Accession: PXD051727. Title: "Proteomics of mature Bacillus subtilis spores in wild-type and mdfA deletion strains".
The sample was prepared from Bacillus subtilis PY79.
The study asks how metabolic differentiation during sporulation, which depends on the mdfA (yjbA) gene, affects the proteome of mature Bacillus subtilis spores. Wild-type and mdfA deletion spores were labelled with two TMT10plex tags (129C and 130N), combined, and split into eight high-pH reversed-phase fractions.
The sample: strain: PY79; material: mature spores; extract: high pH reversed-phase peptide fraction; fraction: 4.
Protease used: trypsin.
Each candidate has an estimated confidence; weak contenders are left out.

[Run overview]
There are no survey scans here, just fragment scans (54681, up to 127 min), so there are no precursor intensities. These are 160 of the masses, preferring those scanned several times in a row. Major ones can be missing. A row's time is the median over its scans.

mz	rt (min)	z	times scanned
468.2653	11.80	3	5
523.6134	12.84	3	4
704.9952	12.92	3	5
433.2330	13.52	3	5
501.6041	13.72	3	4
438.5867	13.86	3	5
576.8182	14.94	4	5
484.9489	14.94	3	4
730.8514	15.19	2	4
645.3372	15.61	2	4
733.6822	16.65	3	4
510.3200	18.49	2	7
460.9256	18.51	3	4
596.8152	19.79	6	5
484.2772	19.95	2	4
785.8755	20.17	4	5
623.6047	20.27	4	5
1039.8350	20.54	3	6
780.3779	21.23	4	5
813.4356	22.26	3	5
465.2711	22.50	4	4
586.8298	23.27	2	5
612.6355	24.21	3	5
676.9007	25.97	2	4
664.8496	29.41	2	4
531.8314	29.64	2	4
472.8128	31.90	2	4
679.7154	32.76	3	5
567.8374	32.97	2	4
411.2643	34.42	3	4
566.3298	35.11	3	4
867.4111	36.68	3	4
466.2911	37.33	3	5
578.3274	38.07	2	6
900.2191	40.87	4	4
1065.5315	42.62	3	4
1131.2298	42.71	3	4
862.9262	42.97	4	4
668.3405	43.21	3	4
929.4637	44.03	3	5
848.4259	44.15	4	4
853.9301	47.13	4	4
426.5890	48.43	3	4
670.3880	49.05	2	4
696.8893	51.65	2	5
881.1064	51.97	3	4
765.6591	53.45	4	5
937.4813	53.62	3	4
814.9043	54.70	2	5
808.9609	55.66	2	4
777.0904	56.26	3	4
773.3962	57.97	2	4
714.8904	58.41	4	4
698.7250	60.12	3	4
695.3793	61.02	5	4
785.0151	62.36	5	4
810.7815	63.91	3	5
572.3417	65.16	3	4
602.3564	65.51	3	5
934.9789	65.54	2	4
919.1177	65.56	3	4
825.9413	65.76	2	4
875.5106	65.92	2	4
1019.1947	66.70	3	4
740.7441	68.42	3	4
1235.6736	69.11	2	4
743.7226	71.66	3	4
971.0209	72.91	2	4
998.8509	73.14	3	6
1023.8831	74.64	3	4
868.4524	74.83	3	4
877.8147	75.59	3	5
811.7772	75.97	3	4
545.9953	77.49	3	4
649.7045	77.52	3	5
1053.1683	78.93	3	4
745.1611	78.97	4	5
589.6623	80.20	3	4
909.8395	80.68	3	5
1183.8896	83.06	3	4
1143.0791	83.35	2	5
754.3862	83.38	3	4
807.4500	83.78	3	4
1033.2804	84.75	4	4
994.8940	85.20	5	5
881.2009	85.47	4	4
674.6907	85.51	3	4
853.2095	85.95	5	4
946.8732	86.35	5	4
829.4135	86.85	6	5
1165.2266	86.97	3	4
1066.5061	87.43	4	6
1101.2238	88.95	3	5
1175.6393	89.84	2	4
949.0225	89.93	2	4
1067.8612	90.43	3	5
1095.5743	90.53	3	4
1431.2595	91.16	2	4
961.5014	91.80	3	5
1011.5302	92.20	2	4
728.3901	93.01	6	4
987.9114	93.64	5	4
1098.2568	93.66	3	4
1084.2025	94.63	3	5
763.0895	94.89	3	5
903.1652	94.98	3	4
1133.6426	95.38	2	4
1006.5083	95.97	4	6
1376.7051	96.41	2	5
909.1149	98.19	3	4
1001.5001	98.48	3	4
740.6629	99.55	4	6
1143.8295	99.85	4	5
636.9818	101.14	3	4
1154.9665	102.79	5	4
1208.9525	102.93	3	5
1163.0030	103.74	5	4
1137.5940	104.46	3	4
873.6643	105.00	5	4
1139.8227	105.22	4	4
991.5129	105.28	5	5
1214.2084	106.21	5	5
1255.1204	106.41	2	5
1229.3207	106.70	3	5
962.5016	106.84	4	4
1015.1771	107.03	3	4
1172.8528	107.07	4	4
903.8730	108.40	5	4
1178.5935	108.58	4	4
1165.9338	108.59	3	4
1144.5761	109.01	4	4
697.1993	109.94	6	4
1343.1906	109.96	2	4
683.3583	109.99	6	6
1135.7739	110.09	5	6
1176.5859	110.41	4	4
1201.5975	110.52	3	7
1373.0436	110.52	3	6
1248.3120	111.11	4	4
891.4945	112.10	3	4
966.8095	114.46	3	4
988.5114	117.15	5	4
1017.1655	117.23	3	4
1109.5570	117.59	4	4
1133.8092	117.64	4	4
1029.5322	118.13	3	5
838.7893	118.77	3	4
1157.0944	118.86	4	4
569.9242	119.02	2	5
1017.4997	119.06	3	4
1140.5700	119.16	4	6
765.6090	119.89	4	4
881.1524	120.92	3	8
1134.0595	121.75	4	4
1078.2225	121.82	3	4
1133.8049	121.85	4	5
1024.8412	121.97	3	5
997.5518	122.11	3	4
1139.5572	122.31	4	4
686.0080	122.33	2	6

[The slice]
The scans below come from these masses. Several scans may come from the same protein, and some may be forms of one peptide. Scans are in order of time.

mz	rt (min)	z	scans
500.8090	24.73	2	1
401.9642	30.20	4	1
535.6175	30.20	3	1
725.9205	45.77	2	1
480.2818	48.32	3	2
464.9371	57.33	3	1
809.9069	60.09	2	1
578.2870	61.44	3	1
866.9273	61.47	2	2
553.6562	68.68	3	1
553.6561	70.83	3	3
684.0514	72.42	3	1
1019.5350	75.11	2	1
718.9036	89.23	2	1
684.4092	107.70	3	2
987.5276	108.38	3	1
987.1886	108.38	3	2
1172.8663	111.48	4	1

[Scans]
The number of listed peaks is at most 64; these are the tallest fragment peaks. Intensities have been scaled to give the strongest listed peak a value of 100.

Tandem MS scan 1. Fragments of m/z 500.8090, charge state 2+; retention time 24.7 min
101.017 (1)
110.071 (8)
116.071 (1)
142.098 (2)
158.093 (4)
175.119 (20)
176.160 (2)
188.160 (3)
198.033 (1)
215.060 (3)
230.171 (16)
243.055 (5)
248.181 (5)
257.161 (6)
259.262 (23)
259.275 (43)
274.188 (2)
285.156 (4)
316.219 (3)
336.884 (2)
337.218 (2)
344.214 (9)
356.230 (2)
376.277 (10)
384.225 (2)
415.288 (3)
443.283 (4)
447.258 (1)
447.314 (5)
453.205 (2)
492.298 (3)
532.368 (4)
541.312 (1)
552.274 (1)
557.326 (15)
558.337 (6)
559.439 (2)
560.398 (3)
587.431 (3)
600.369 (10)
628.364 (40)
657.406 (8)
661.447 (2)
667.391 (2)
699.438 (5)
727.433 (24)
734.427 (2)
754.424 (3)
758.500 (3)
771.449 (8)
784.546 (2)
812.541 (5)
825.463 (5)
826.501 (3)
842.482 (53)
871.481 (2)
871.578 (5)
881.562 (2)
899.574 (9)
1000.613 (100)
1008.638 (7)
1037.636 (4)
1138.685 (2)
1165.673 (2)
Interpretation: (+229.16)-NVGGAVVR
Estimated probability: 99%
Alternatives: none close
Labelled peaks: 158.093 [y1-17]; 175.119 [y1]; 230.171 [whole tag]; 257.161 [y2-17]; 274.188 [y2]; 285.156 [internal-VGGA]; 316.219 [a1]; 344.214 [b1]; 356.230 [y3-17]; 415.288 [a2]; 443.283 [b2]; 492.298 [p-17(2+)]; 541.312 [y6-17]; 557.326 [b4]; 558.337 [y6]; 600.369 [a5]; 628.364 [b5]; 657.406 [y7]; 699.438 [a6]; 727.433 [b6]; 826.501 [b7]; 1000.613 [p]

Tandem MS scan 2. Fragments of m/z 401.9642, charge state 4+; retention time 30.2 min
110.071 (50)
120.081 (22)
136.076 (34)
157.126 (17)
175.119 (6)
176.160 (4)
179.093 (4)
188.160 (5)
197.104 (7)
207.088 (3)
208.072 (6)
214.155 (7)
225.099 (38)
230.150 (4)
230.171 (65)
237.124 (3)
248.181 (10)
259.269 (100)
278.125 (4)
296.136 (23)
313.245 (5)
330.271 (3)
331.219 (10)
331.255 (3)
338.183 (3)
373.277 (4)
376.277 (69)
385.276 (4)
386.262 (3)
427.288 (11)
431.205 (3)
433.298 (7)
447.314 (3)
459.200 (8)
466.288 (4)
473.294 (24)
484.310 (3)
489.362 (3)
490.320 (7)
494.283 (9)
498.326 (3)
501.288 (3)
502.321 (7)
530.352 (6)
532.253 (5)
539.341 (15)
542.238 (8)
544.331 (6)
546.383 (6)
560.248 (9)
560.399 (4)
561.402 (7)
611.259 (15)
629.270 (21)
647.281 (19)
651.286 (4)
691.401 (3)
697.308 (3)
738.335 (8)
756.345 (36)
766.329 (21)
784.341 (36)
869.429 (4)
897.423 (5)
Interpretation: SHAYTSHLFANK(+229.16)
Estimated probability: 99%
Alternatives: none close
Labelled peaks: 110.071 [imm. H]; 120.081 [imm. F]; 136.076 [imm. Y]; 197.104 [a2]; 207.088 [b2-18]; 225.099 [b2]; 230.171 [whole tag]; 278.125 [b3-18]; 296.136 [b3]; 338.183 [internal-SHL]; 376.277 [y1]; 431.205 [a4]; 459.200 [b4]; 473.294 [y2-17]; 490.320 [y2]; 532.253 [a5]; 542.238 [b5-18]; 544.331 [y3-17]; 560.248 [b5]; 629.270 [b6-18]; 647.281 [b6]; 691.401 [y4-17]; 756.345 [a7]; 766.329 [b7-18]; 784.341 [b7]; 869.429 [a8]; 897.423 [b8]

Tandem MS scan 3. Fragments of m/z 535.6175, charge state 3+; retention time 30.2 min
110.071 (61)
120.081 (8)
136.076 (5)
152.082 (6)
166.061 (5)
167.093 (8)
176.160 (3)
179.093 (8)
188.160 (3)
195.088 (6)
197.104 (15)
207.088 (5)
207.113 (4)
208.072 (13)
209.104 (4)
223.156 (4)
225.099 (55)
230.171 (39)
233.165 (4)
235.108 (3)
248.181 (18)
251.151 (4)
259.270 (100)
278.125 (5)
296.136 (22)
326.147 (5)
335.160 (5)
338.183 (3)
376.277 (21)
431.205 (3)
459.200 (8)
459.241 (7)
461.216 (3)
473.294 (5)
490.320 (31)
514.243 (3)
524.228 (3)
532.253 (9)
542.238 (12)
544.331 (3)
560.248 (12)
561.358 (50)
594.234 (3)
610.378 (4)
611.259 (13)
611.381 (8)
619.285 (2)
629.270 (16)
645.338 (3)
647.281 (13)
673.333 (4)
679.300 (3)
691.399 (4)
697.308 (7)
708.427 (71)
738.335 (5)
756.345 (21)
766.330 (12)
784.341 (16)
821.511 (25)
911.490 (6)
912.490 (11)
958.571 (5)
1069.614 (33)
The same neutral mass as scan 2, at another charge and at about the same time. Recurring here: scan 2's b2, b3, b4, b5, b6, b7, y1 and y2.
Interpretation: SHAYTSHLFANK(+229.16)
Estimated probability: 99%
Alternatives: none close
Labelled peaks: 110.071 [imm. H]; 120.081 [imm. F]; 136.076 [imm. Y]; 197.104 [a2]; 207.088 [b2-18]; 207.113 [internal-AY-28]; 209.104 [internal-HA]; 223.156 [internal-HL-28]; 225.099 [b2]; 230.171 [whole tag]; 235.108 [internal-AY]; 251.151 [internal-HL]; 278.125 [b3-18]; 296.136 [b3]; 326.147 [internal-TSH]; 338.183 [internal-SHL]; 376.277 [y1]; 431.205 [a4]; 459.200 [b4]; 473.294 [y2-17]; 490.320 [y2]; 532.253 [a5]; 542.238 [b5-18]; 544.331 [y3-17]; 560.248 [b5]; 561.358 [y3]; 619.285 [a6]; 629.270 [b6-18]; 647.281 [b6]; 691.399 [y4-17]; 708.427 [y4]; 756.345 [a7]; 766.330 [b7-18]; 784.341 [b7]; 821.511 [y5]; 958.571 [y6]

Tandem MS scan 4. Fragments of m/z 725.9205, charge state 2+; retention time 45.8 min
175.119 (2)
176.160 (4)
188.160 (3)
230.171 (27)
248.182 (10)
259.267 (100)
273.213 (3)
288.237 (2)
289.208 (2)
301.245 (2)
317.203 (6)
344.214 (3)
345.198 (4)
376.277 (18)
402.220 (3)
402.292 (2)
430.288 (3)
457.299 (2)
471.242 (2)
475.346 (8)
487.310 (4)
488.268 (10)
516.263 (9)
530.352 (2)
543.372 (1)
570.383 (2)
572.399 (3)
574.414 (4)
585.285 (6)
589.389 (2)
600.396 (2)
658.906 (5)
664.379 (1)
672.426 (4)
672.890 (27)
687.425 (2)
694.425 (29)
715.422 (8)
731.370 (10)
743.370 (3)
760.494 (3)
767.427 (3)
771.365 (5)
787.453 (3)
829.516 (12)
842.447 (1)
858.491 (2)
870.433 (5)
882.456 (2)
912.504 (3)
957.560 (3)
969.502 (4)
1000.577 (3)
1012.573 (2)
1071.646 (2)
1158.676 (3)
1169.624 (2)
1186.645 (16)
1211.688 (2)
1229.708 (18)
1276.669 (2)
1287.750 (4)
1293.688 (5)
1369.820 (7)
Interpretation: (+229.16)-SLGIDM(+15.99)NVK(+229.16)
Estimated probability: 90%
Alternatives: none close
Labelled peaks: 230.171 [whole tag]; 289.208 [a1]; 317.203 [b1]; 376.277 [y1]; 402.292 [a2]; 430.288 [b2]; 475.346 [y2]; 487.310 [b3]; 572.399 [a4]; 589.389 [y3]; 600.396 [b4]; 672.426 [y4-64]; 687.425 [a5]; 715.422 [b5]; 787.453 [y5-64]; 912.504 [b7-64]; 957.560 [y7-64]

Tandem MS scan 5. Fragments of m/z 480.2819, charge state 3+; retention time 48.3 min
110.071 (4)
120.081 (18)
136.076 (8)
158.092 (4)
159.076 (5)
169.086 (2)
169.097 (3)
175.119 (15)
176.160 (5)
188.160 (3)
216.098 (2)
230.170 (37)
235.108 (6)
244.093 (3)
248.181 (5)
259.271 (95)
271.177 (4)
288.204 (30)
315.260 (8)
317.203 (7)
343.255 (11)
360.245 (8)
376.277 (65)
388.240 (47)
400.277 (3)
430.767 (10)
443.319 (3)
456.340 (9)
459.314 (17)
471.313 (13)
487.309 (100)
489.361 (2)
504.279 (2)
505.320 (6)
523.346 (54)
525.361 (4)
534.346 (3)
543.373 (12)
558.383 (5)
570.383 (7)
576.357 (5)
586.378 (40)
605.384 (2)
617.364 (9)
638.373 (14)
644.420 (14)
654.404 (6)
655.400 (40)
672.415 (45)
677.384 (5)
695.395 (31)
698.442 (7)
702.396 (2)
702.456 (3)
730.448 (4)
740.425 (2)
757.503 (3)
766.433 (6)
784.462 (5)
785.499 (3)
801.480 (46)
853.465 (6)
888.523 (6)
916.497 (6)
Interpretation: (+229.16)-SAVVSAGDFK(+229.16)
Estimated probability: 99%
Alternatives: none close
Labelled peaks: 120.081 [imm. F]; 159.076 [internal-SA]; 216.098 [internal-SAG]; 230.170 [whole tag]; 244.093 [internal-AGD]; 317.203 [b1]; 360.245 [a2]; 376.277 [y1]; 388.240 [b2]; 459.314 [a3]; 487.309 [b3]; 523.346 [y2]; 558.383 [a4]; 586.378 [b4]; 638.373 [y3]; 655.400 [b5-18]; 677.384 [y4-18]; 695.395 [y4]; 766.433 [y5]; 853.465 [y6]; 916.497 [b8]
Apparently also in the isolation window: (+229.16)-LGAVQYAEK(+229.16)/3 at m/z 479.62, with 400.277 [b2]; 471.313 [b3]; 505.320 [y2]; 570.383 [b4]; 576.357 [y3]; 698.442 [b5]

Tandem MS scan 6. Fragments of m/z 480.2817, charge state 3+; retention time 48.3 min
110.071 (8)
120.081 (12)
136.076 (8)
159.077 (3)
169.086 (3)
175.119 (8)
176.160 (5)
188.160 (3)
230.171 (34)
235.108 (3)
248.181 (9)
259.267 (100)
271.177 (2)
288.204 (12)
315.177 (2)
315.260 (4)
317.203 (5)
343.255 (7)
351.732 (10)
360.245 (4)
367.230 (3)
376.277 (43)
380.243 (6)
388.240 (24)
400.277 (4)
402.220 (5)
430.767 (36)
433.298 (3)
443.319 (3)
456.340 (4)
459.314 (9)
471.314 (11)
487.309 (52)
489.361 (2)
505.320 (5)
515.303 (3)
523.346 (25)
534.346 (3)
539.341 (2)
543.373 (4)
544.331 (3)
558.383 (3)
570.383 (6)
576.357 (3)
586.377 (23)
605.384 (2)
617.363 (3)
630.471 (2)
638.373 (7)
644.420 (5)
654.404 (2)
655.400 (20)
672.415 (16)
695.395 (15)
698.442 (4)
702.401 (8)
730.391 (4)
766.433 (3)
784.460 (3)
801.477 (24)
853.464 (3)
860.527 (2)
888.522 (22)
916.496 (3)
Same precursor as scan 5 and at about the same time. Shared peaks include scan 5's b4, b8, y1, y2, y3, y4, y5 and y6.
Interpretation: (+229.16)-SAVVSAGDFK(+229.16)
Estimated probability: 99%
Alternatives: none close
Labelled peaks: 120.081 [imm. F]; 159.077 [internal-SA]; 230.171 [whole tag]; 317.203 [b1]; 360.245 [a2]; 376.277 [y1]; 388.240 [b2]; 459.314 [a3]; 487.309 [b3]; 523.346 [y2]; 558.383 [a4]; 586.377 [b4]; 638.373 [y3]; 655.400 [b5-18]; 695.395 [y4]; 766.433 [y5]; 853.464 [y6]; 916.496 [b8]
Apparently also in the isolation window: (+229.16)-LGAVQYAEK(+229.16)/3 at m/z 479.62, with 400.277 [b2]; 471.314 [b3]; 505.320 [y2]; 570.383 [b4]; 576.357 [y3]; 698.442 [b5]

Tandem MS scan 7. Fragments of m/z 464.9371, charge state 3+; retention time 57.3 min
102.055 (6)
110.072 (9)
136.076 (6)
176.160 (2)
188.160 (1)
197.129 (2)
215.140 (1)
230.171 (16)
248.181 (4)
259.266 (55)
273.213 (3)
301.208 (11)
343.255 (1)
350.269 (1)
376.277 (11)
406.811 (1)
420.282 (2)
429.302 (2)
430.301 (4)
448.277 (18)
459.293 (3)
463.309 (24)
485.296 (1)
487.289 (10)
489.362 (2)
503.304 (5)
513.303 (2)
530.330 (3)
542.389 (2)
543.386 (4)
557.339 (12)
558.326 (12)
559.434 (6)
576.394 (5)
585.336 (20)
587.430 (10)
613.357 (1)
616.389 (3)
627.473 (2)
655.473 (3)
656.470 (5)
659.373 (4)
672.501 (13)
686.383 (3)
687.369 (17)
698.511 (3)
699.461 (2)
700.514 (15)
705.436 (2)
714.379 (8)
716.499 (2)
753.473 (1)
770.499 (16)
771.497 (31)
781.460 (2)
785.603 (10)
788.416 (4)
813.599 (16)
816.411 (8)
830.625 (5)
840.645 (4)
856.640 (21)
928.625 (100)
Interpretation: (+229.16)-AWAEELSK(+229.16) at M+1
Estimated probability: 99%
Alternatives: none close
Labelled peaks: 102.055 [imm. E]; 230.171 [whole tag]; 273.213 [a1]; 301.208 [b1]; 376.277 [y1]; 459.293 [a2]; 463.309 [y2]; 487.289 [b2]; 530.330 [a3]; 558.326 [b3]; 576.394 [y3]; 659.373 [a4]; 687.369 [b4]; 705.436 [y4]; 788.416 [a5]; 816.411 [b5]

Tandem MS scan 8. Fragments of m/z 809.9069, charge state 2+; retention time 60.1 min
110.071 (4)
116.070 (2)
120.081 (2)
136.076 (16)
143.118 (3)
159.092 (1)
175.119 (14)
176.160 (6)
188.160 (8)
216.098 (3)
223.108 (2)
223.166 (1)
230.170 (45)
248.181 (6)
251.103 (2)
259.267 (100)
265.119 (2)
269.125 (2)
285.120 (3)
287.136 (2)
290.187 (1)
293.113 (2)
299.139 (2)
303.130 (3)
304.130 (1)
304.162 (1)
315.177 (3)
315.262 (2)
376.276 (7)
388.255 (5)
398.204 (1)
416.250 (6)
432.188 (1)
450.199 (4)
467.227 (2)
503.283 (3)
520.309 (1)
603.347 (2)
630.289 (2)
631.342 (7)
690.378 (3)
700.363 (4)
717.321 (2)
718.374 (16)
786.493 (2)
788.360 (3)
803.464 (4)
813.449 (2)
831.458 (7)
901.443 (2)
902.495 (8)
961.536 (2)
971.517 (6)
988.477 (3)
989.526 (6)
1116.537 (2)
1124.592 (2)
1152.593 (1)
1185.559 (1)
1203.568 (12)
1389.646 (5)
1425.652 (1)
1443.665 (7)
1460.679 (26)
Interpretation: (+229.16)-WSQSIASYYER
Estimated probability: 99%
Alternatives: none close
Labelled peaks: 136.076 [imm. Y]; 159.092 [imm. W]; 175.119 [y1]; 230.170 [whole tag]; 285.120 [internal-SQS-18]; 287.136 [y2-17]; 303.130 [internal-SQS]; 304.162 [y2]; 388.255 [a1]; 416.250 [b1]; 450.199 [y3-17]; 467.227 [y3]; 503.283 [b2]; 603.347 [a3]; 630.289 [y4]; 631.342 [b3]; 690.378 [a4]; 700.363 [b4-18]; 717.321 [y5]; 718.374 [b4]; 788.360 [y6]; 803.464 [a5]; 813.449 [b5-18]; 831.458 [b5]; 901.443 [y7]; 902.495 [b6]; 961.536 [a7]; 971.517 [b7-18]; 988.477 [y8]; 989.526 [b7]; 1116.537 [y9]; 1124.592 [a8]; 1152.593 [b8]; 1185.559 [y10-18]; 1203.568 [y10]

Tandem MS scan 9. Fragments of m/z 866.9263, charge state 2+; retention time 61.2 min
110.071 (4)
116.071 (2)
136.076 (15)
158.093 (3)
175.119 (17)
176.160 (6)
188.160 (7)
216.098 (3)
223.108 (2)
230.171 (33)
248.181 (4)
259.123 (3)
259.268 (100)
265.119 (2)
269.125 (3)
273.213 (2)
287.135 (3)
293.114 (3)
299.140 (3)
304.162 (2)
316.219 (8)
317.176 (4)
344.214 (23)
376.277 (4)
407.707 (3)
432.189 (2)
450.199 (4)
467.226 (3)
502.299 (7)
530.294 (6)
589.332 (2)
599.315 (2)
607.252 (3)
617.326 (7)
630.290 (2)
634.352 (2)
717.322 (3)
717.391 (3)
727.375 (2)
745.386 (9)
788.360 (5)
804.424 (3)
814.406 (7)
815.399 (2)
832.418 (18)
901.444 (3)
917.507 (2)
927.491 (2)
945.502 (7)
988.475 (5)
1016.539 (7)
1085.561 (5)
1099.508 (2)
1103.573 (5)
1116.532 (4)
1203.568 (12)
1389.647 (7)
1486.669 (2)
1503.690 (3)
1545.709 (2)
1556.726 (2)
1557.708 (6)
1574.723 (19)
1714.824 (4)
Relative to scan 8, this peptide measures about 114.04 Da heavier. Recurring here: that scan's y3, y4, y5, y6, y7, y8, y9 and y10. Shifted by that mass: that scan's b1 to 530.294 (b2 here), b2 to 617.326 (b3 here), b3 to 745.386 (b4 here), b4 to 832.418 (b5 here), b5 to 945.502 (b6 here).
Interpretation: (+229.16)-NWSQSIASYYER
Estimated probability: 99%
Alternatives: none close
Labelled peaks: 136.076 [imm. Y]; 158.093 [y1-17]; 175.119 [y1]; 216.098 [internal-SQ]; 230.171 [whole tag]; 265.119 [internal-YE-28]; 287.135 [y2-17]; 293.114 [internal-YE]; 304.162 [y2]; 316.219 [a1]; 344.214 [b1]; 450.199 [y3-17]; 467.226 [y3]; 502.299 [a2]; 530.294 [b2]; 589.332 [a3]; 599.315 [b3-18]; 617.326 [b3]; 630.290 [y4]; 717.322 [y5]; 717.391 [a4]; 727.375 [b4-18]; 745.386 [b4]; 788.360 [y6]; 804.424 [a5]; 814.406 [b5-18]; 832.418 [b5]; 901.444 [y7]; 917.507 [a6]; 927.491 [b6-18]; 945.502 [b6]; 988.475 [y8]; 1016.539 [b7]; 1085.561 [b8-18]; 1099.508 [y9-17]; 1103.573 [b8]; 1116.532 [y9]; 1203.568 [y10]; 1389.647 [y11]

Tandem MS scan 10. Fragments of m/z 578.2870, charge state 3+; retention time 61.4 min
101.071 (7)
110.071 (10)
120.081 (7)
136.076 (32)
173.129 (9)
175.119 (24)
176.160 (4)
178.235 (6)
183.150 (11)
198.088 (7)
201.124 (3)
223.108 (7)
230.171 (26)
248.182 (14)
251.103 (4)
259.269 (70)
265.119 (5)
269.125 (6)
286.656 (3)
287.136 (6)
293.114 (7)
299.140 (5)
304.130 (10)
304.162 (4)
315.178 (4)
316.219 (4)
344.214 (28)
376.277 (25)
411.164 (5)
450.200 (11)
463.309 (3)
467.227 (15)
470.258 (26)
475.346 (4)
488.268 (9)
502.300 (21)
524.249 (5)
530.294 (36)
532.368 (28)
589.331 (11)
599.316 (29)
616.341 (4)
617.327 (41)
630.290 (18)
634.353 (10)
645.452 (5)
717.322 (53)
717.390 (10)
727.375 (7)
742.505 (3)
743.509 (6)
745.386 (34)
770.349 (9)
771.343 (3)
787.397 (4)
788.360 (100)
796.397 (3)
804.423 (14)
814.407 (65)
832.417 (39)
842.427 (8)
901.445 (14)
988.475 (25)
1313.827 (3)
The same neutral mass as scan 9, at another charge and at about the same time. The peaks in common include scan 9's y1, y2, y3, y4, y5, y6, y7 and y8.
Interpretation: (+229.16)-NWSQSIASYYER
Estimated probability: 99%
Alternatives: none close
Labelled peaks: 101.071 [imm. Q]; 136.076 [imm. Y]; 173.129 [internal-SI-28]; 175.119 [y1]; 201.124 [internal-SI]; 223.108 [internal-SY-28]; 230.171 [whole tag]; 251.103 [internal-SY]; 265.119 [internal-YE-28]; 287.136 [y2-17]; 293.114 [internal-YE]; 304.162 [y2]; 316.219 [a1]; 344.214 [b1]; 450.200 [y3-17]; 467.227 [y3]; 502.300 [a2]; 530.294 [b2]; 589.331 [a3]; 599.316 [b3-18]; 617.327 [b3]; 630.290 [y4]; 717.322 [y5]; 717.390 [a4]; 727.375 [b4-18]; 745.386 [b4]; 770.349 [y6-18]; 788.360 [y6]; 804.423 [a5]; 814.407 [b5-18]; 832.417 [b5]; 901.445 [y7]; 988.475 [y8]

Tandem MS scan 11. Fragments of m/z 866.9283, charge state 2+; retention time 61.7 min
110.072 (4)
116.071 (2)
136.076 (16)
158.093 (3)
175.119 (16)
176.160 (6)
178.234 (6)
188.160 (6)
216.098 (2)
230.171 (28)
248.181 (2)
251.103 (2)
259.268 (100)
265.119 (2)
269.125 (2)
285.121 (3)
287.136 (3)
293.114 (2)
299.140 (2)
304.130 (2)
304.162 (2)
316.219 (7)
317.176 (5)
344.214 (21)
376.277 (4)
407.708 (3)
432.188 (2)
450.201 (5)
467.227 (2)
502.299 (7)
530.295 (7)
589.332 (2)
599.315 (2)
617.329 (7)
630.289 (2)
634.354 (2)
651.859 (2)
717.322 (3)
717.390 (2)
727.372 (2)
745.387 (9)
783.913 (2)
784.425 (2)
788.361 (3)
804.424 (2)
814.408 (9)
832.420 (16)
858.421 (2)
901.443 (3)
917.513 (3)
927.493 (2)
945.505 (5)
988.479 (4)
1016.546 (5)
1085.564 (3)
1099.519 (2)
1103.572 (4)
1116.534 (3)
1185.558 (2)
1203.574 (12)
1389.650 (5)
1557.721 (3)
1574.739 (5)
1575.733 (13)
The same neutral mass as scan 10, at another charge and at about the same time. Shared peaks include that scan's y1, y2, y3, y4, y5, y6, y7 and y8.
Interpretation: (+229.16)-NWSQSIASYYER
Estimated probability: 99%
Alternatives: none close
Labelled peaks: 136.076 [imm. Y]; 158.093 [y1-17]; 175.119 [y1]; 216.098 [internal-SQ]; 230.171 [whole tag]; 251.103 [internal-SY]; 265.119 [internal-YE-28]; 287.136 [y2-17]; 293.114 [internal-YE]; 304.162 [y2]; 316.219 [a1]; 344.214 [b1]; 450.201 [y3-17]; 467.227 [y3]; 502.299 [a2]; 530.295 [b2]; 589.332 [a3]; 599.315 [b3-18]; 617.329 [b3]; 630.289 [y4]; 717.322 [y5]; 717.390 [a4]; 727.372 [b4-18]; 745.387 [b4]; 788.361 [y6]; 804.424 [a5]; 814.408 [b5-18]; 832.420 [b5]; 858.421 [p-17(2+)]; 901.443 [y7]; 917.513 [a6]; 927.493 [b6-18]; 945.505 [b6]; 988.479 [y8]; 1016.546 [b7]; 1085.564 [b8-18]; 1099.519 [y9-17]; 1103.572 [b8]; 1116.534 [y9]; 1185.558 [y10-18]; 1203.574 [y10]; 1389.650 [y11]

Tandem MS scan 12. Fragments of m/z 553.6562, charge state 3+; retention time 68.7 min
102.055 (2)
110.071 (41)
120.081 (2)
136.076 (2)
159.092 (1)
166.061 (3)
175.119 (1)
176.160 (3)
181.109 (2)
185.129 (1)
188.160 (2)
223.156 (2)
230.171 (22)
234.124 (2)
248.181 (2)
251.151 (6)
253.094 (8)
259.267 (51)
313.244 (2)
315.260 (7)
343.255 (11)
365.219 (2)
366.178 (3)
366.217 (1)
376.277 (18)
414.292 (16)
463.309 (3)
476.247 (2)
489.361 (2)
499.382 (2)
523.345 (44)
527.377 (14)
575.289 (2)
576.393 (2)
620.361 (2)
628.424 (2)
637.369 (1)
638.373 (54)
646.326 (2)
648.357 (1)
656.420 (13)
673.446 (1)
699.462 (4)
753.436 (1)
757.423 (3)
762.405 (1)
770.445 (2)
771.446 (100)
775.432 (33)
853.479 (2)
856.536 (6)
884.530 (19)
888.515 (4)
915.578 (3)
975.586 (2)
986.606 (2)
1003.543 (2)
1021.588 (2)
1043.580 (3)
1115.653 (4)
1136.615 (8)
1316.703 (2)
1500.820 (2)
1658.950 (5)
Interpretation: (+229.16)-IALEDLHDFK(+229.16)
Estimated probability: 99%
Alternatives: none close
Labelled peaks: 102.055 [imm. E]; 110.071 [imm. H]; 120.081 [imm. F]; 185.129 [internal-AL]; 223.156 [internal-LH-28]; 230.171 [whole tag]; 251.151 [internal-LH]; 253.094 [internal-HD]; 315.260 [a1]; 343.255 [b1]; 366.178 [internal-DLH]; 376.277 [y1]; 414.292 [b2]; 499.382 [a3]; 523.345 [y2]; 527.377 [b3]; 620.361 [y3-18]; 628.424 [a4]; 638.373 [y3]; 656.420 [b4]; 753.436 [b5-18]; 757.423 [y4-18]; 771.446 [b5]; 775.432 [y4]; 856.536 [a6]; 884.530 [b6]; 888.515 [y5]; 1003.543 [y6]; 1021.588 [b7]; 1136.615 [b8]; 1316.703 [y9]; 1658.950 [p]

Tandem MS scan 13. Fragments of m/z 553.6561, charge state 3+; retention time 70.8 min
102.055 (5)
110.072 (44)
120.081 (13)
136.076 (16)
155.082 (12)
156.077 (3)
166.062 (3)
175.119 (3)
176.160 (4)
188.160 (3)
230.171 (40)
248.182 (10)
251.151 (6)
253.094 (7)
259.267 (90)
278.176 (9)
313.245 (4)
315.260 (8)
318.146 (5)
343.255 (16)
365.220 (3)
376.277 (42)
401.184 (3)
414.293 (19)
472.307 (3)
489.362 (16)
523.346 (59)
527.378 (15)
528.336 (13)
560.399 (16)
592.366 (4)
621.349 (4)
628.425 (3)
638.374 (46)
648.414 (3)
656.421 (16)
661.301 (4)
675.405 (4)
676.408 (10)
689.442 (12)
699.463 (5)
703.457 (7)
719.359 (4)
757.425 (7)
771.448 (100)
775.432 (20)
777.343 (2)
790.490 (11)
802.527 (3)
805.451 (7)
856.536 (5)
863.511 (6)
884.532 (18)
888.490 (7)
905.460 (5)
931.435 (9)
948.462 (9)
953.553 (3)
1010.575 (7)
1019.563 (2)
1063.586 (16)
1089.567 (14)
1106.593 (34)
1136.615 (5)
Same precursor as scan 12, but 2 min later. Recurring here: scan 12's b4, b5, b6, b8, y1, y2, y3 and y4.
Interpretation: (+229.16)-IALEDLHDFK(+229.16)
Estimated probability: 99%
Alternatives: none close
Labelled peaks: 102.055 [imm. E]; 110.072 [imm. H]; 120.081 [imm. F]; 230.171 [whole tag]; 251.151 [internal-LH]; 253.094 [internal-HD]; 315.260 [a1]; 343.255 [b1]; 376.277 [y1]; 414.293 [b2]; 523.346 [y2]; 527.378 [b3]; 621.349 [y3-17]; 628.425 [a4]; 638.374 [y3]; 656.421 [b4]; 757.425 [y4-18]; 771.448 [b5]; 775.432 [y4]; 856.536 [a6]; 884.532 [b6]; 1136.615 [b8]

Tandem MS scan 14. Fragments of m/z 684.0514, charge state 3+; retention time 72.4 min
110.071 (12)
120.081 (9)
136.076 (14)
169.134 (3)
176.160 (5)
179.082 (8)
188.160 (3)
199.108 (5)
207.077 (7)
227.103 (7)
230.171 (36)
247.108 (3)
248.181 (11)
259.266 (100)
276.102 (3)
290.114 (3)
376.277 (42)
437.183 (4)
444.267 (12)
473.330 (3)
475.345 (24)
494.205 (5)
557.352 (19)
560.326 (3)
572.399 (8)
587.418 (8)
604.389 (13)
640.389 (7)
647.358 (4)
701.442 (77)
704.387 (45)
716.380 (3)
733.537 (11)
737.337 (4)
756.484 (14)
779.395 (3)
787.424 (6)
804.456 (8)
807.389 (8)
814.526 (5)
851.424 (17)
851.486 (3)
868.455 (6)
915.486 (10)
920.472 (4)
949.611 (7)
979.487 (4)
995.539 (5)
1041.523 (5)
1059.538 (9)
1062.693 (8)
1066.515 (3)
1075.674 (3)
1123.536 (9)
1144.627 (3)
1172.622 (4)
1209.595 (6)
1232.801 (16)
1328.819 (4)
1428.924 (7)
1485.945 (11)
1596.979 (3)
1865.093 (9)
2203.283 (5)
Interpretation: (+229.16)-VDLM(+15.99)M(+15.99)QSGLLPEVK(+229.16)
Estimated probability: 99%
Alternatives: none close
Labelled peaks: 230.171 [whole tag]; 376.277 [y1]; 444.267 [b2]; 475.345 [y2]; 557.352 [b3]; 604.389 [y3]; 640.389 [b4-64]; 701.442 [y4]; 704.387 [b4]; 787.424 [b5-64]; 814.526 [y5]; 851.424 [b5]; 915.486 [b6-64]; 979.487 [b6]; 1059.538 [b8-64]; 1066.515 [b7]; 1123.536 [b8]; 1172.622 [b9-64]

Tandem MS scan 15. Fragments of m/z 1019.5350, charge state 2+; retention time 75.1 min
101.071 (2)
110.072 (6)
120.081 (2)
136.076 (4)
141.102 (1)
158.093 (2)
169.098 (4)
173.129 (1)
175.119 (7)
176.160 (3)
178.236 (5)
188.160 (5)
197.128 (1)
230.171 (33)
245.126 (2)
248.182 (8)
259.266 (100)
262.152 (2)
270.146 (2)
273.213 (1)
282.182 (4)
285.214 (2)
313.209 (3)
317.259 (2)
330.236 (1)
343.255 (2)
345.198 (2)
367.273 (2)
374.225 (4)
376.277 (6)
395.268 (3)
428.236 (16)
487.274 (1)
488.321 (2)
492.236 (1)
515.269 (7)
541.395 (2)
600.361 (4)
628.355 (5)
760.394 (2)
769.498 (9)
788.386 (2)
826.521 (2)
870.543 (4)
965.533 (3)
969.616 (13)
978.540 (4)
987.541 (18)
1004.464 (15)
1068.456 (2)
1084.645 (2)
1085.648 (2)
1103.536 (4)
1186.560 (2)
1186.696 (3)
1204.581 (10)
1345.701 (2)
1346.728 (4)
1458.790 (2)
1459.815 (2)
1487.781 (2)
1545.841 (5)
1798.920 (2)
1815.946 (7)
Interpretation: unidentified

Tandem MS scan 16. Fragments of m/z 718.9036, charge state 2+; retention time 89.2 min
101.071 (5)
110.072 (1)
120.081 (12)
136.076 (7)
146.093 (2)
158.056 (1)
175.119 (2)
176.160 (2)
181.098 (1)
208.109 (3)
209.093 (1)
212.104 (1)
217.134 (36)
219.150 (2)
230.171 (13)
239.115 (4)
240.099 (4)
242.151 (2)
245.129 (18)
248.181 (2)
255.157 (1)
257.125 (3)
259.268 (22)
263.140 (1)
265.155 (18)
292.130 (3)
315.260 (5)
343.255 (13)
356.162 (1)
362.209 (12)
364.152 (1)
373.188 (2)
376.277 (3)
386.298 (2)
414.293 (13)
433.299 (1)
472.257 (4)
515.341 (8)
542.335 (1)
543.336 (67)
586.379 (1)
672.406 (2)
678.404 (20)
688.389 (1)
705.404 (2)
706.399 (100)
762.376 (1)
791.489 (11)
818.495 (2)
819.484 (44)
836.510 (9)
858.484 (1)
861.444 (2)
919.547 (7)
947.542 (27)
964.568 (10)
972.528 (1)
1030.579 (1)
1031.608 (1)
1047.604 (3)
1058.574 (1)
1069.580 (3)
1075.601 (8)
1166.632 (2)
Interpretation: (+229.16)-LAEYIQQPFV
Estimated probability: 99%
Alternatives: none close
Labelled peaks: 101.071 [imm. Q]; 120.081 [imm. F]; 136.076 [imm. Y]; 217.134 [internal-PF-28]; 230.171 [whole tag]; 242.151 [internal-IQ]; 245.129 [internal-PF]; 257.125 [internal-QQ]; 265.155 [y2]; 315.260 [a1]; 343.255 [b1]; 362.209 [y3]; 364.152 [internal-AEY]; 373.188 [internal-QPF]; 386.298 [a2]; 414.293 [b2]; 472.257 [y4-18]; 515.341 [a3]; 543.336 [b3]; 678.404 [a4]; 688.389 [b4-18]; 706.399 [b4]; 791.489 [a5]; 819.484 [b5]; 919.547 [a6]; 947.542 [b6]; 1047.604 [a7]; 1058.574 [b7-17]; 1075.601 [b7]

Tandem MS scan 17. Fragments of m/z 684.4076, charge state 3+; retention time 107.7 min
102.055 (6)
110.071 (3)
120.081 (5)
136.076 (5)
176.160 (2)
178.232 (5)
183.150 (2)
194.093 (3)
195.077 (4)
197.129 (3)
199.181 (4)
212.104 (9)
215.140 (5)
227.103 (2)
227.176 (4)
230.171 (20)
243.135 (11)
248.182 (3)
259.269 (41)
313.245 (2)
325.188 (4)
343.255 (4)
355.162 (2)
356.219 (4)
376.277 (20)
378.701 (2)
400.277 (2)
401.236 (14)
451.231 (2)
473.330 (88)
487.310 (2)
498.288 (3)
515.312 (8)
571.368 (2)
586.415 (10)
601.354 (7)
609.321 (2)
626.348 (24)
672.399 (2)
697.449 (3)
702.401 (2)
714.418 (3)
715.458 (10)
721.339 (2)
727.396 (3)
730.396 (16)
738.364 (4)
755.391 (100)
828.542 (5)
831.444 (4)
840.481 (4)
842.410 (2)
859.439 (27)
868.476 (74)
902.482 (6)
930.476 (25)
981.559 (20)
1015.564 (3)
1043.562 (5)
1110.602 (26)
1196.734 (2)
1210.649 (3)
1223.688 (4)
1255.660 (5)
Interpretation: (+229.16)-GNPQELIELLELPK(+229.16)
Estimated probability: 99%
Alternatives: none close
Labelled peaks: 102.055 [imm. E]; 199.181 [internal-LI-28]; 212.104 [internal-NP]; 215.140 [internal-EL-28]; 227.176 [internal-LI]; 230.171 [whole tag]; 243.135 [internal-EL]; 355.162 [internal-PQE]; 356.219 [internal-ELI]; 376.277 [y1]; 401.236 [b2]; 473.330 [y2]; 498.288 [b3]; 586.415 [y3]; 609.321 [b4-17]; 626.348 [b4]; 697.449 [y4-18]; 715.458 [y4]; 727.396 [a5]; 738.364 [b5-17]; 755.391 [b5]; 828.542 [y5]; 840.481 [a6]; 868.476 [b6]; 981.559 [b7]; 1110.602 [b8]; 1223.688 [b9]

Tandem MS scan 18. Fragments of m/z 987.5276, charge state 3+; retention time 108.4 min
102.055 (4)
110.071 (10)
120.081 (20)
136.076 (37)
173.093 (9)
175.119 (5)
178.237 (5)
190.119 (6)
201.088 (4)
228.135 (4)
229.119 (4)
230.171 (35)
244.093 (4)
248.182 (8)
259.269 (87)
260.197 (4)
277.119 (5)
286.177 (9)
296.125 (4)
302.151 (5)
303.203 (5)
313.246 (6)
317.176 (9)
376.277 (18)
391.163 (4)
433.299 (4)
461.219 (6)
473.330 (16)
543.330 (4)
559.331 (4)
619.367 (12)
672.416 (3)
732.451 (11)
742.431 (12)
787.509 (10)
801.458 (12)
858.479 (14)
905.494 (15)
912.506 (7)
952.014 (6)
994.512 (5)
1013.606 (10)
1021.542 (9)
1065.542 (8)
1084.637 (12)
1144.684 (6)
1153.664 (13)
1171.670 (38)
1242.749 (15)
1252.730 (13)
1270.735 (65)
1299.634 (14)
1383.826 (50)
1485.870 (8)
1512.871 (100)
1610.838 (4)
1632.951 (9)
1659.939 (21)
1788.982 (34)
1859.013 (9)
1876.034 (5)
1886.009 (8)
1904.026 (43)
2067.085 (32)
Interpretation: (+229.16)-AIEAQYPDTVLWETVTPYFEK(+229.16) at M+2
Estimated probability: 30%
Alternatives: (+229.16)-RISFNVAGGGVRAGGYGFRPGSGYGGGR at M+2, probability 15%; something unlisted, probability 55%
The fragments do not clearly separate these candidates.
Labelled peaks, taking the likeliest candidate: 102.055 [imm. E]; 120.081 [imm. F]; 136.076 [imm. Y]; 230.171 [whole tag]; 376.277 [y1]; 543.330 [b3]; 742.431 [b5]; 905.494 [b6]; 912.506 [y5]

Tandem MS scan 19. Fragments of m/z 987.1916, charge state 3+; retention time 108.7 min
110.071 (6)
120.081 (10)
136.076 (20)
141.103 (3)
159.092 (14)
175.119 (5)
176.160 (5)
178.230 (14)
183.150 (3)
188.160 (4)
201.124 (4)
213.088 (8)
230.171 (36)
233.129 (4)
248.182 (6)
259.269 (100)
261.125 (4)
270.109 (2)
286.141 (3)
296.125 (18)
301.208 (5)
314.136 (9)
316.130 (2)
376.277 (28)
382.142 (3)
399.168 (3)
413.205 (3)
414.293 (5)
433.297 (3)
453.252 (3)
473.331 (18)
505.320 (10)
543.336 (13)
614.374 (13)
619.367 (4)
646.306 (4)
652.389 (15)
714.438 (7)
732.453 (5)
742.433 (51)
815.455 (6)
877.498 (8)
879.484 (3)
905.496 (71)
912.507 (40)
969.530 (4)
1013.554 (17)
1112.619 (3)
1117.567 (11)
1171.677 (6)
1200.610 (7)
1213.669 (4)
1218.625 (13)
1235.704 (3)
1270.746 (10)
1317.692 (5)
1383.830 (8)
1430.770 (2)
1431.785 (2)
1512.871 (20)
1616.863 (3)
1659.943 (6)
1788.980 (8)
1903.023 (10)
Interpretation: (+229.16)-AIEAQYPDTVLWETVTPYFEK(+229.16) at M+1
Estimated probability: 99%
Alternatives: none close
Labelled peaks: 120.081 [imm. F]; 136.076 [imm. Y]; 159.092 [imm. W]; 201.124 [internal-TV]; 213.088 [internal-PD]; 230.171 [whole tag]; 233.129 [internal-YP-28]; 261.125 [internal-YP]; 296.125 [internal-PDT-18]; 301.208 [b1]; 314.136 [internal-PDT]; 316.130 [internal-WE]; 376.277 [y1]; 413.205 [internal-PDTV]; 414.293 [b2]; 505.320 [y2]; 543.336 [b3]; 614.374 [b4]; 652.389 [y3]; 714.438 [a5]; 742.433 [b5]; 815.455 [y4]; 877.498 [a6]; 905.496 [b6]; 912.507 [y5]; 1013.554 [y6]; 1112.619 [y7]; 1117.567 [b8]; 1200.610 [b9-18]; 1213.669 [y8]; 1218.625 [b9]; 1317.692 [b10]; 1430.770 [b11]; 1431.785 [b11 isotope]; 1616.863 [b12]

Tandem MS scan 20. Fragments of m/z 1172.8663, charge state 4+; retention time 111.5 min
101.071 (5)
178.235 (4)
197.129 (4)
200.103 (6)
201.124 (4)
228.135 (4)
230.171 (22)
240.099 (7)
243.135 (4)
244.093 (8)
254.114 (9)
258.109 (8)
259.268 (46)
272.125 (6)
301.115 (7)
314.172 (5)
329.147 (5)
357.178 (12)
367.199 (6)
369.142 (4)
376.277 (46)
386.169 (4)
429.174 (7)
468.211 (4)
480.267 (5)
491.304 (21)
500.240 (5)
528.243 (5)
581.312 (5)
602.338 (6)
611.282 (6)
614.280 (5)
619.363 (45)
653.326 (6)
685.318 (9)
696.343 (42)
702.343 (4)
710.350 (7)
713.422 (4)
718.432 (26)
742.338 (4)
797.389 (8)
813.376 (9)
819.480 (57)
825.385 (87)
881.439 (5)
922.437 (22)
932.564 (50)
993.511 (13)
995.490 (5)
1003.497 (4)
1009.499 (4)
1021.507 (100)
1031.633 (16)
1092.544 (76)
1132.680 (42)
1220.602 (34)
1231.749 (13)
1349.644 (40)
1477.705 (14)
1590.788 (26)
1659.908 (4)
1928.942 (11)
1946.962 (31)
Interpretation: (+229.16)-SYTDEPVAQEQLDQIIEAVQSAPSSIN(+0.98)GQQVTVITVQDK(+229.16)
Estimated probability: 55%
Alternatives: (+229.16)-SYTDEPVAQEQLDQIIEAVQSAPSSINGQQVTVITVQDK(+229.16) at M+1, probability 30%; something unlisted, probability 15%
Deamidation and a 13C precursor both add about 1 Da.
Labelled peaks, taking the likeliest candidate: 101.071 [imm. Q]; 197.129 [internal-PV]; 200.103 [internal-AQ]; 201.124 [internal-SI]; 228.135 [internal-VQ]; 230.171 [whole tag]; 240.099 [internal-QE-18]; 243.135 [internal-IE]; 244.093 [internal-DQ]; 254.114 [internal-PSS-18]; 258.109 [internal-QE]; 272.125 [internal-PSS]; 301.115 [internal-N(+0.98)GQ]; 314.172 [internal-IEA]; 329.147 [internal-AQE]; 357.178 [internal-QLD]; 376.277 [y1]; 386.169 [internal-QEQ]; 429.174 [internal-N(+0.98)GQQ]; 480.267 [b2]; 491.304 [y2]; 500.240 [internal-PSSIN(+0.98)]; 581.312 [b3]; 602.338 [y3-17]; 619.363 [y3]; 653.326 [internal-PVAQEQ]; 696.343 [b4]; 718.432 [y4]; 797.389 [a5]; 819.480 [y5]; 825.385 [b5]; 922.437 [b6]; 932.564 [y6]; 993.511 [a7]; 1003.497 [b7-18]; 1021.507 [b7]; 1031.633 [y7]; 1092.544 [b8]; 1132.680 [y8]; 1220.602 [b9]; 1231.749 [y9]; 1349.644 [b10]; 1477.705 [b11]; 1590.788 [b12]; 1659.908 [y13]; 1928.942 [b15-18]; 1946.962 [b15]

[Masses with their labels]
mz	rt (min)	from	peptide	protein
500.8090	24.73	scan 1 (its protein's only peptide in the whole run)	(+229.16)-NVGGAVVR	yrkN (rests on one peptide)
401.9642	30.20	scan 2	SHAYTSHLFANK(+229.16)	rpmI
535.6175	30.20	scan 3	SHAYTSHLFANK(+229.16)	rpmI
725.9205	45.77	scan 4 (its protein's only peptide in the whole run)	(+229.16)-SLGIDM(+15.99)NVK(+229.16)	spoIIAA (rests on one peptide)
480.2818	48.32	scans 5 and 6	(+229.16)-SAVVSAGDFK(+229.16)	rpmI
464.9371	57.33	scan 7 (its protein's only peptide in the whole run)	(+229.16)-AWAEELSK(+229.16) at M+1	ywrO (rests on one peptide)
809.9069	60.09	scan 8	(+229.16)-WSQSIASYYER	nfrA2
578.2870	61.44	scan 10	(+229.16)-NWSQSIASYYER	nfrA2
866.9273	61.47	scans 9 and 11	(+229.16)-NWSQSIASYYER	nfrA2
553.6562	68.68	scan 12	(+229.16)-IALEDLHDFK(+229.16)	nfrA2
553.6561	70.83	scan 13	(+229.16)-IALEDLHDFK(+229.16)	nfrA2
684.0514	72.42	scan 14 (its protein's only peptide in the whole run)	(+229.16)-VDLM(+15.99)M(+15.99)QSGLLPEVK(+229.16)	miaA (rests on one peptide)
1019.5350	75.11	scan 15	no label	-
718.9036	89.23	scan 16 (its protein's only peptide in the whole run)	(+229.16)-LAEYIQQPFV	ywrO (rests on one peptide)
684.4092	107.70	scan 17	(+229.16)-GNPQELIELLELPK(+229.16)	nfrA2
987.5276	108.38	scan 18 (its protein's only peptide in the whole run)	(+229.16)-AIEAQYPDTVLWETVTPYFEK(+229.16) at M+2 (only a guess)	yrkN, if the peptide is right (rests on one peptide)
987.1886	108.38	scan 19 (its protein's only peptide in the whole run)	(+229.16)-AIEAQYPDTVLWETVTPYFEK(+229.16) at M+1	yrkN (rests on one peptide)
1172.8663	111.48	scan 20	(+229.16)-SYTDEPVAQEQLDQIIEAVQSAPSSIN(+0.98)GQQVTVITVQDK(+229.16) (uncertain)	nfrA2

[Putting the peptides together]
- Scans 1 and 19: 2 peptides of Uncharacterized protein YrkN (yrkN, P54441). These scans cover residues 72-79 and 110-130 of its 185 residues. Scan 18 may belong here too.
- Scans 2, 3, 5 and 6: 2 peptides of Large ribosomal subunit protein bL35 (rpmI, P55874). These scans cover residues 25-36 and 47-56 of its 66 residues.
- Scans 7 and 16: 2 peptides of General stress protein 14 (ywrO, P80871). These scans cover residues 20-27 and 166-175 of its 175 residues.
- Scans 8, 9, 10, 11, 12, 13, 17 and 20: 5 peptides of FMN reductase [NAD(P)H] (nfrA2, P94424). These scans cover residues 16-54, 88-97, 140-153 and 219-230 of its 249 residues.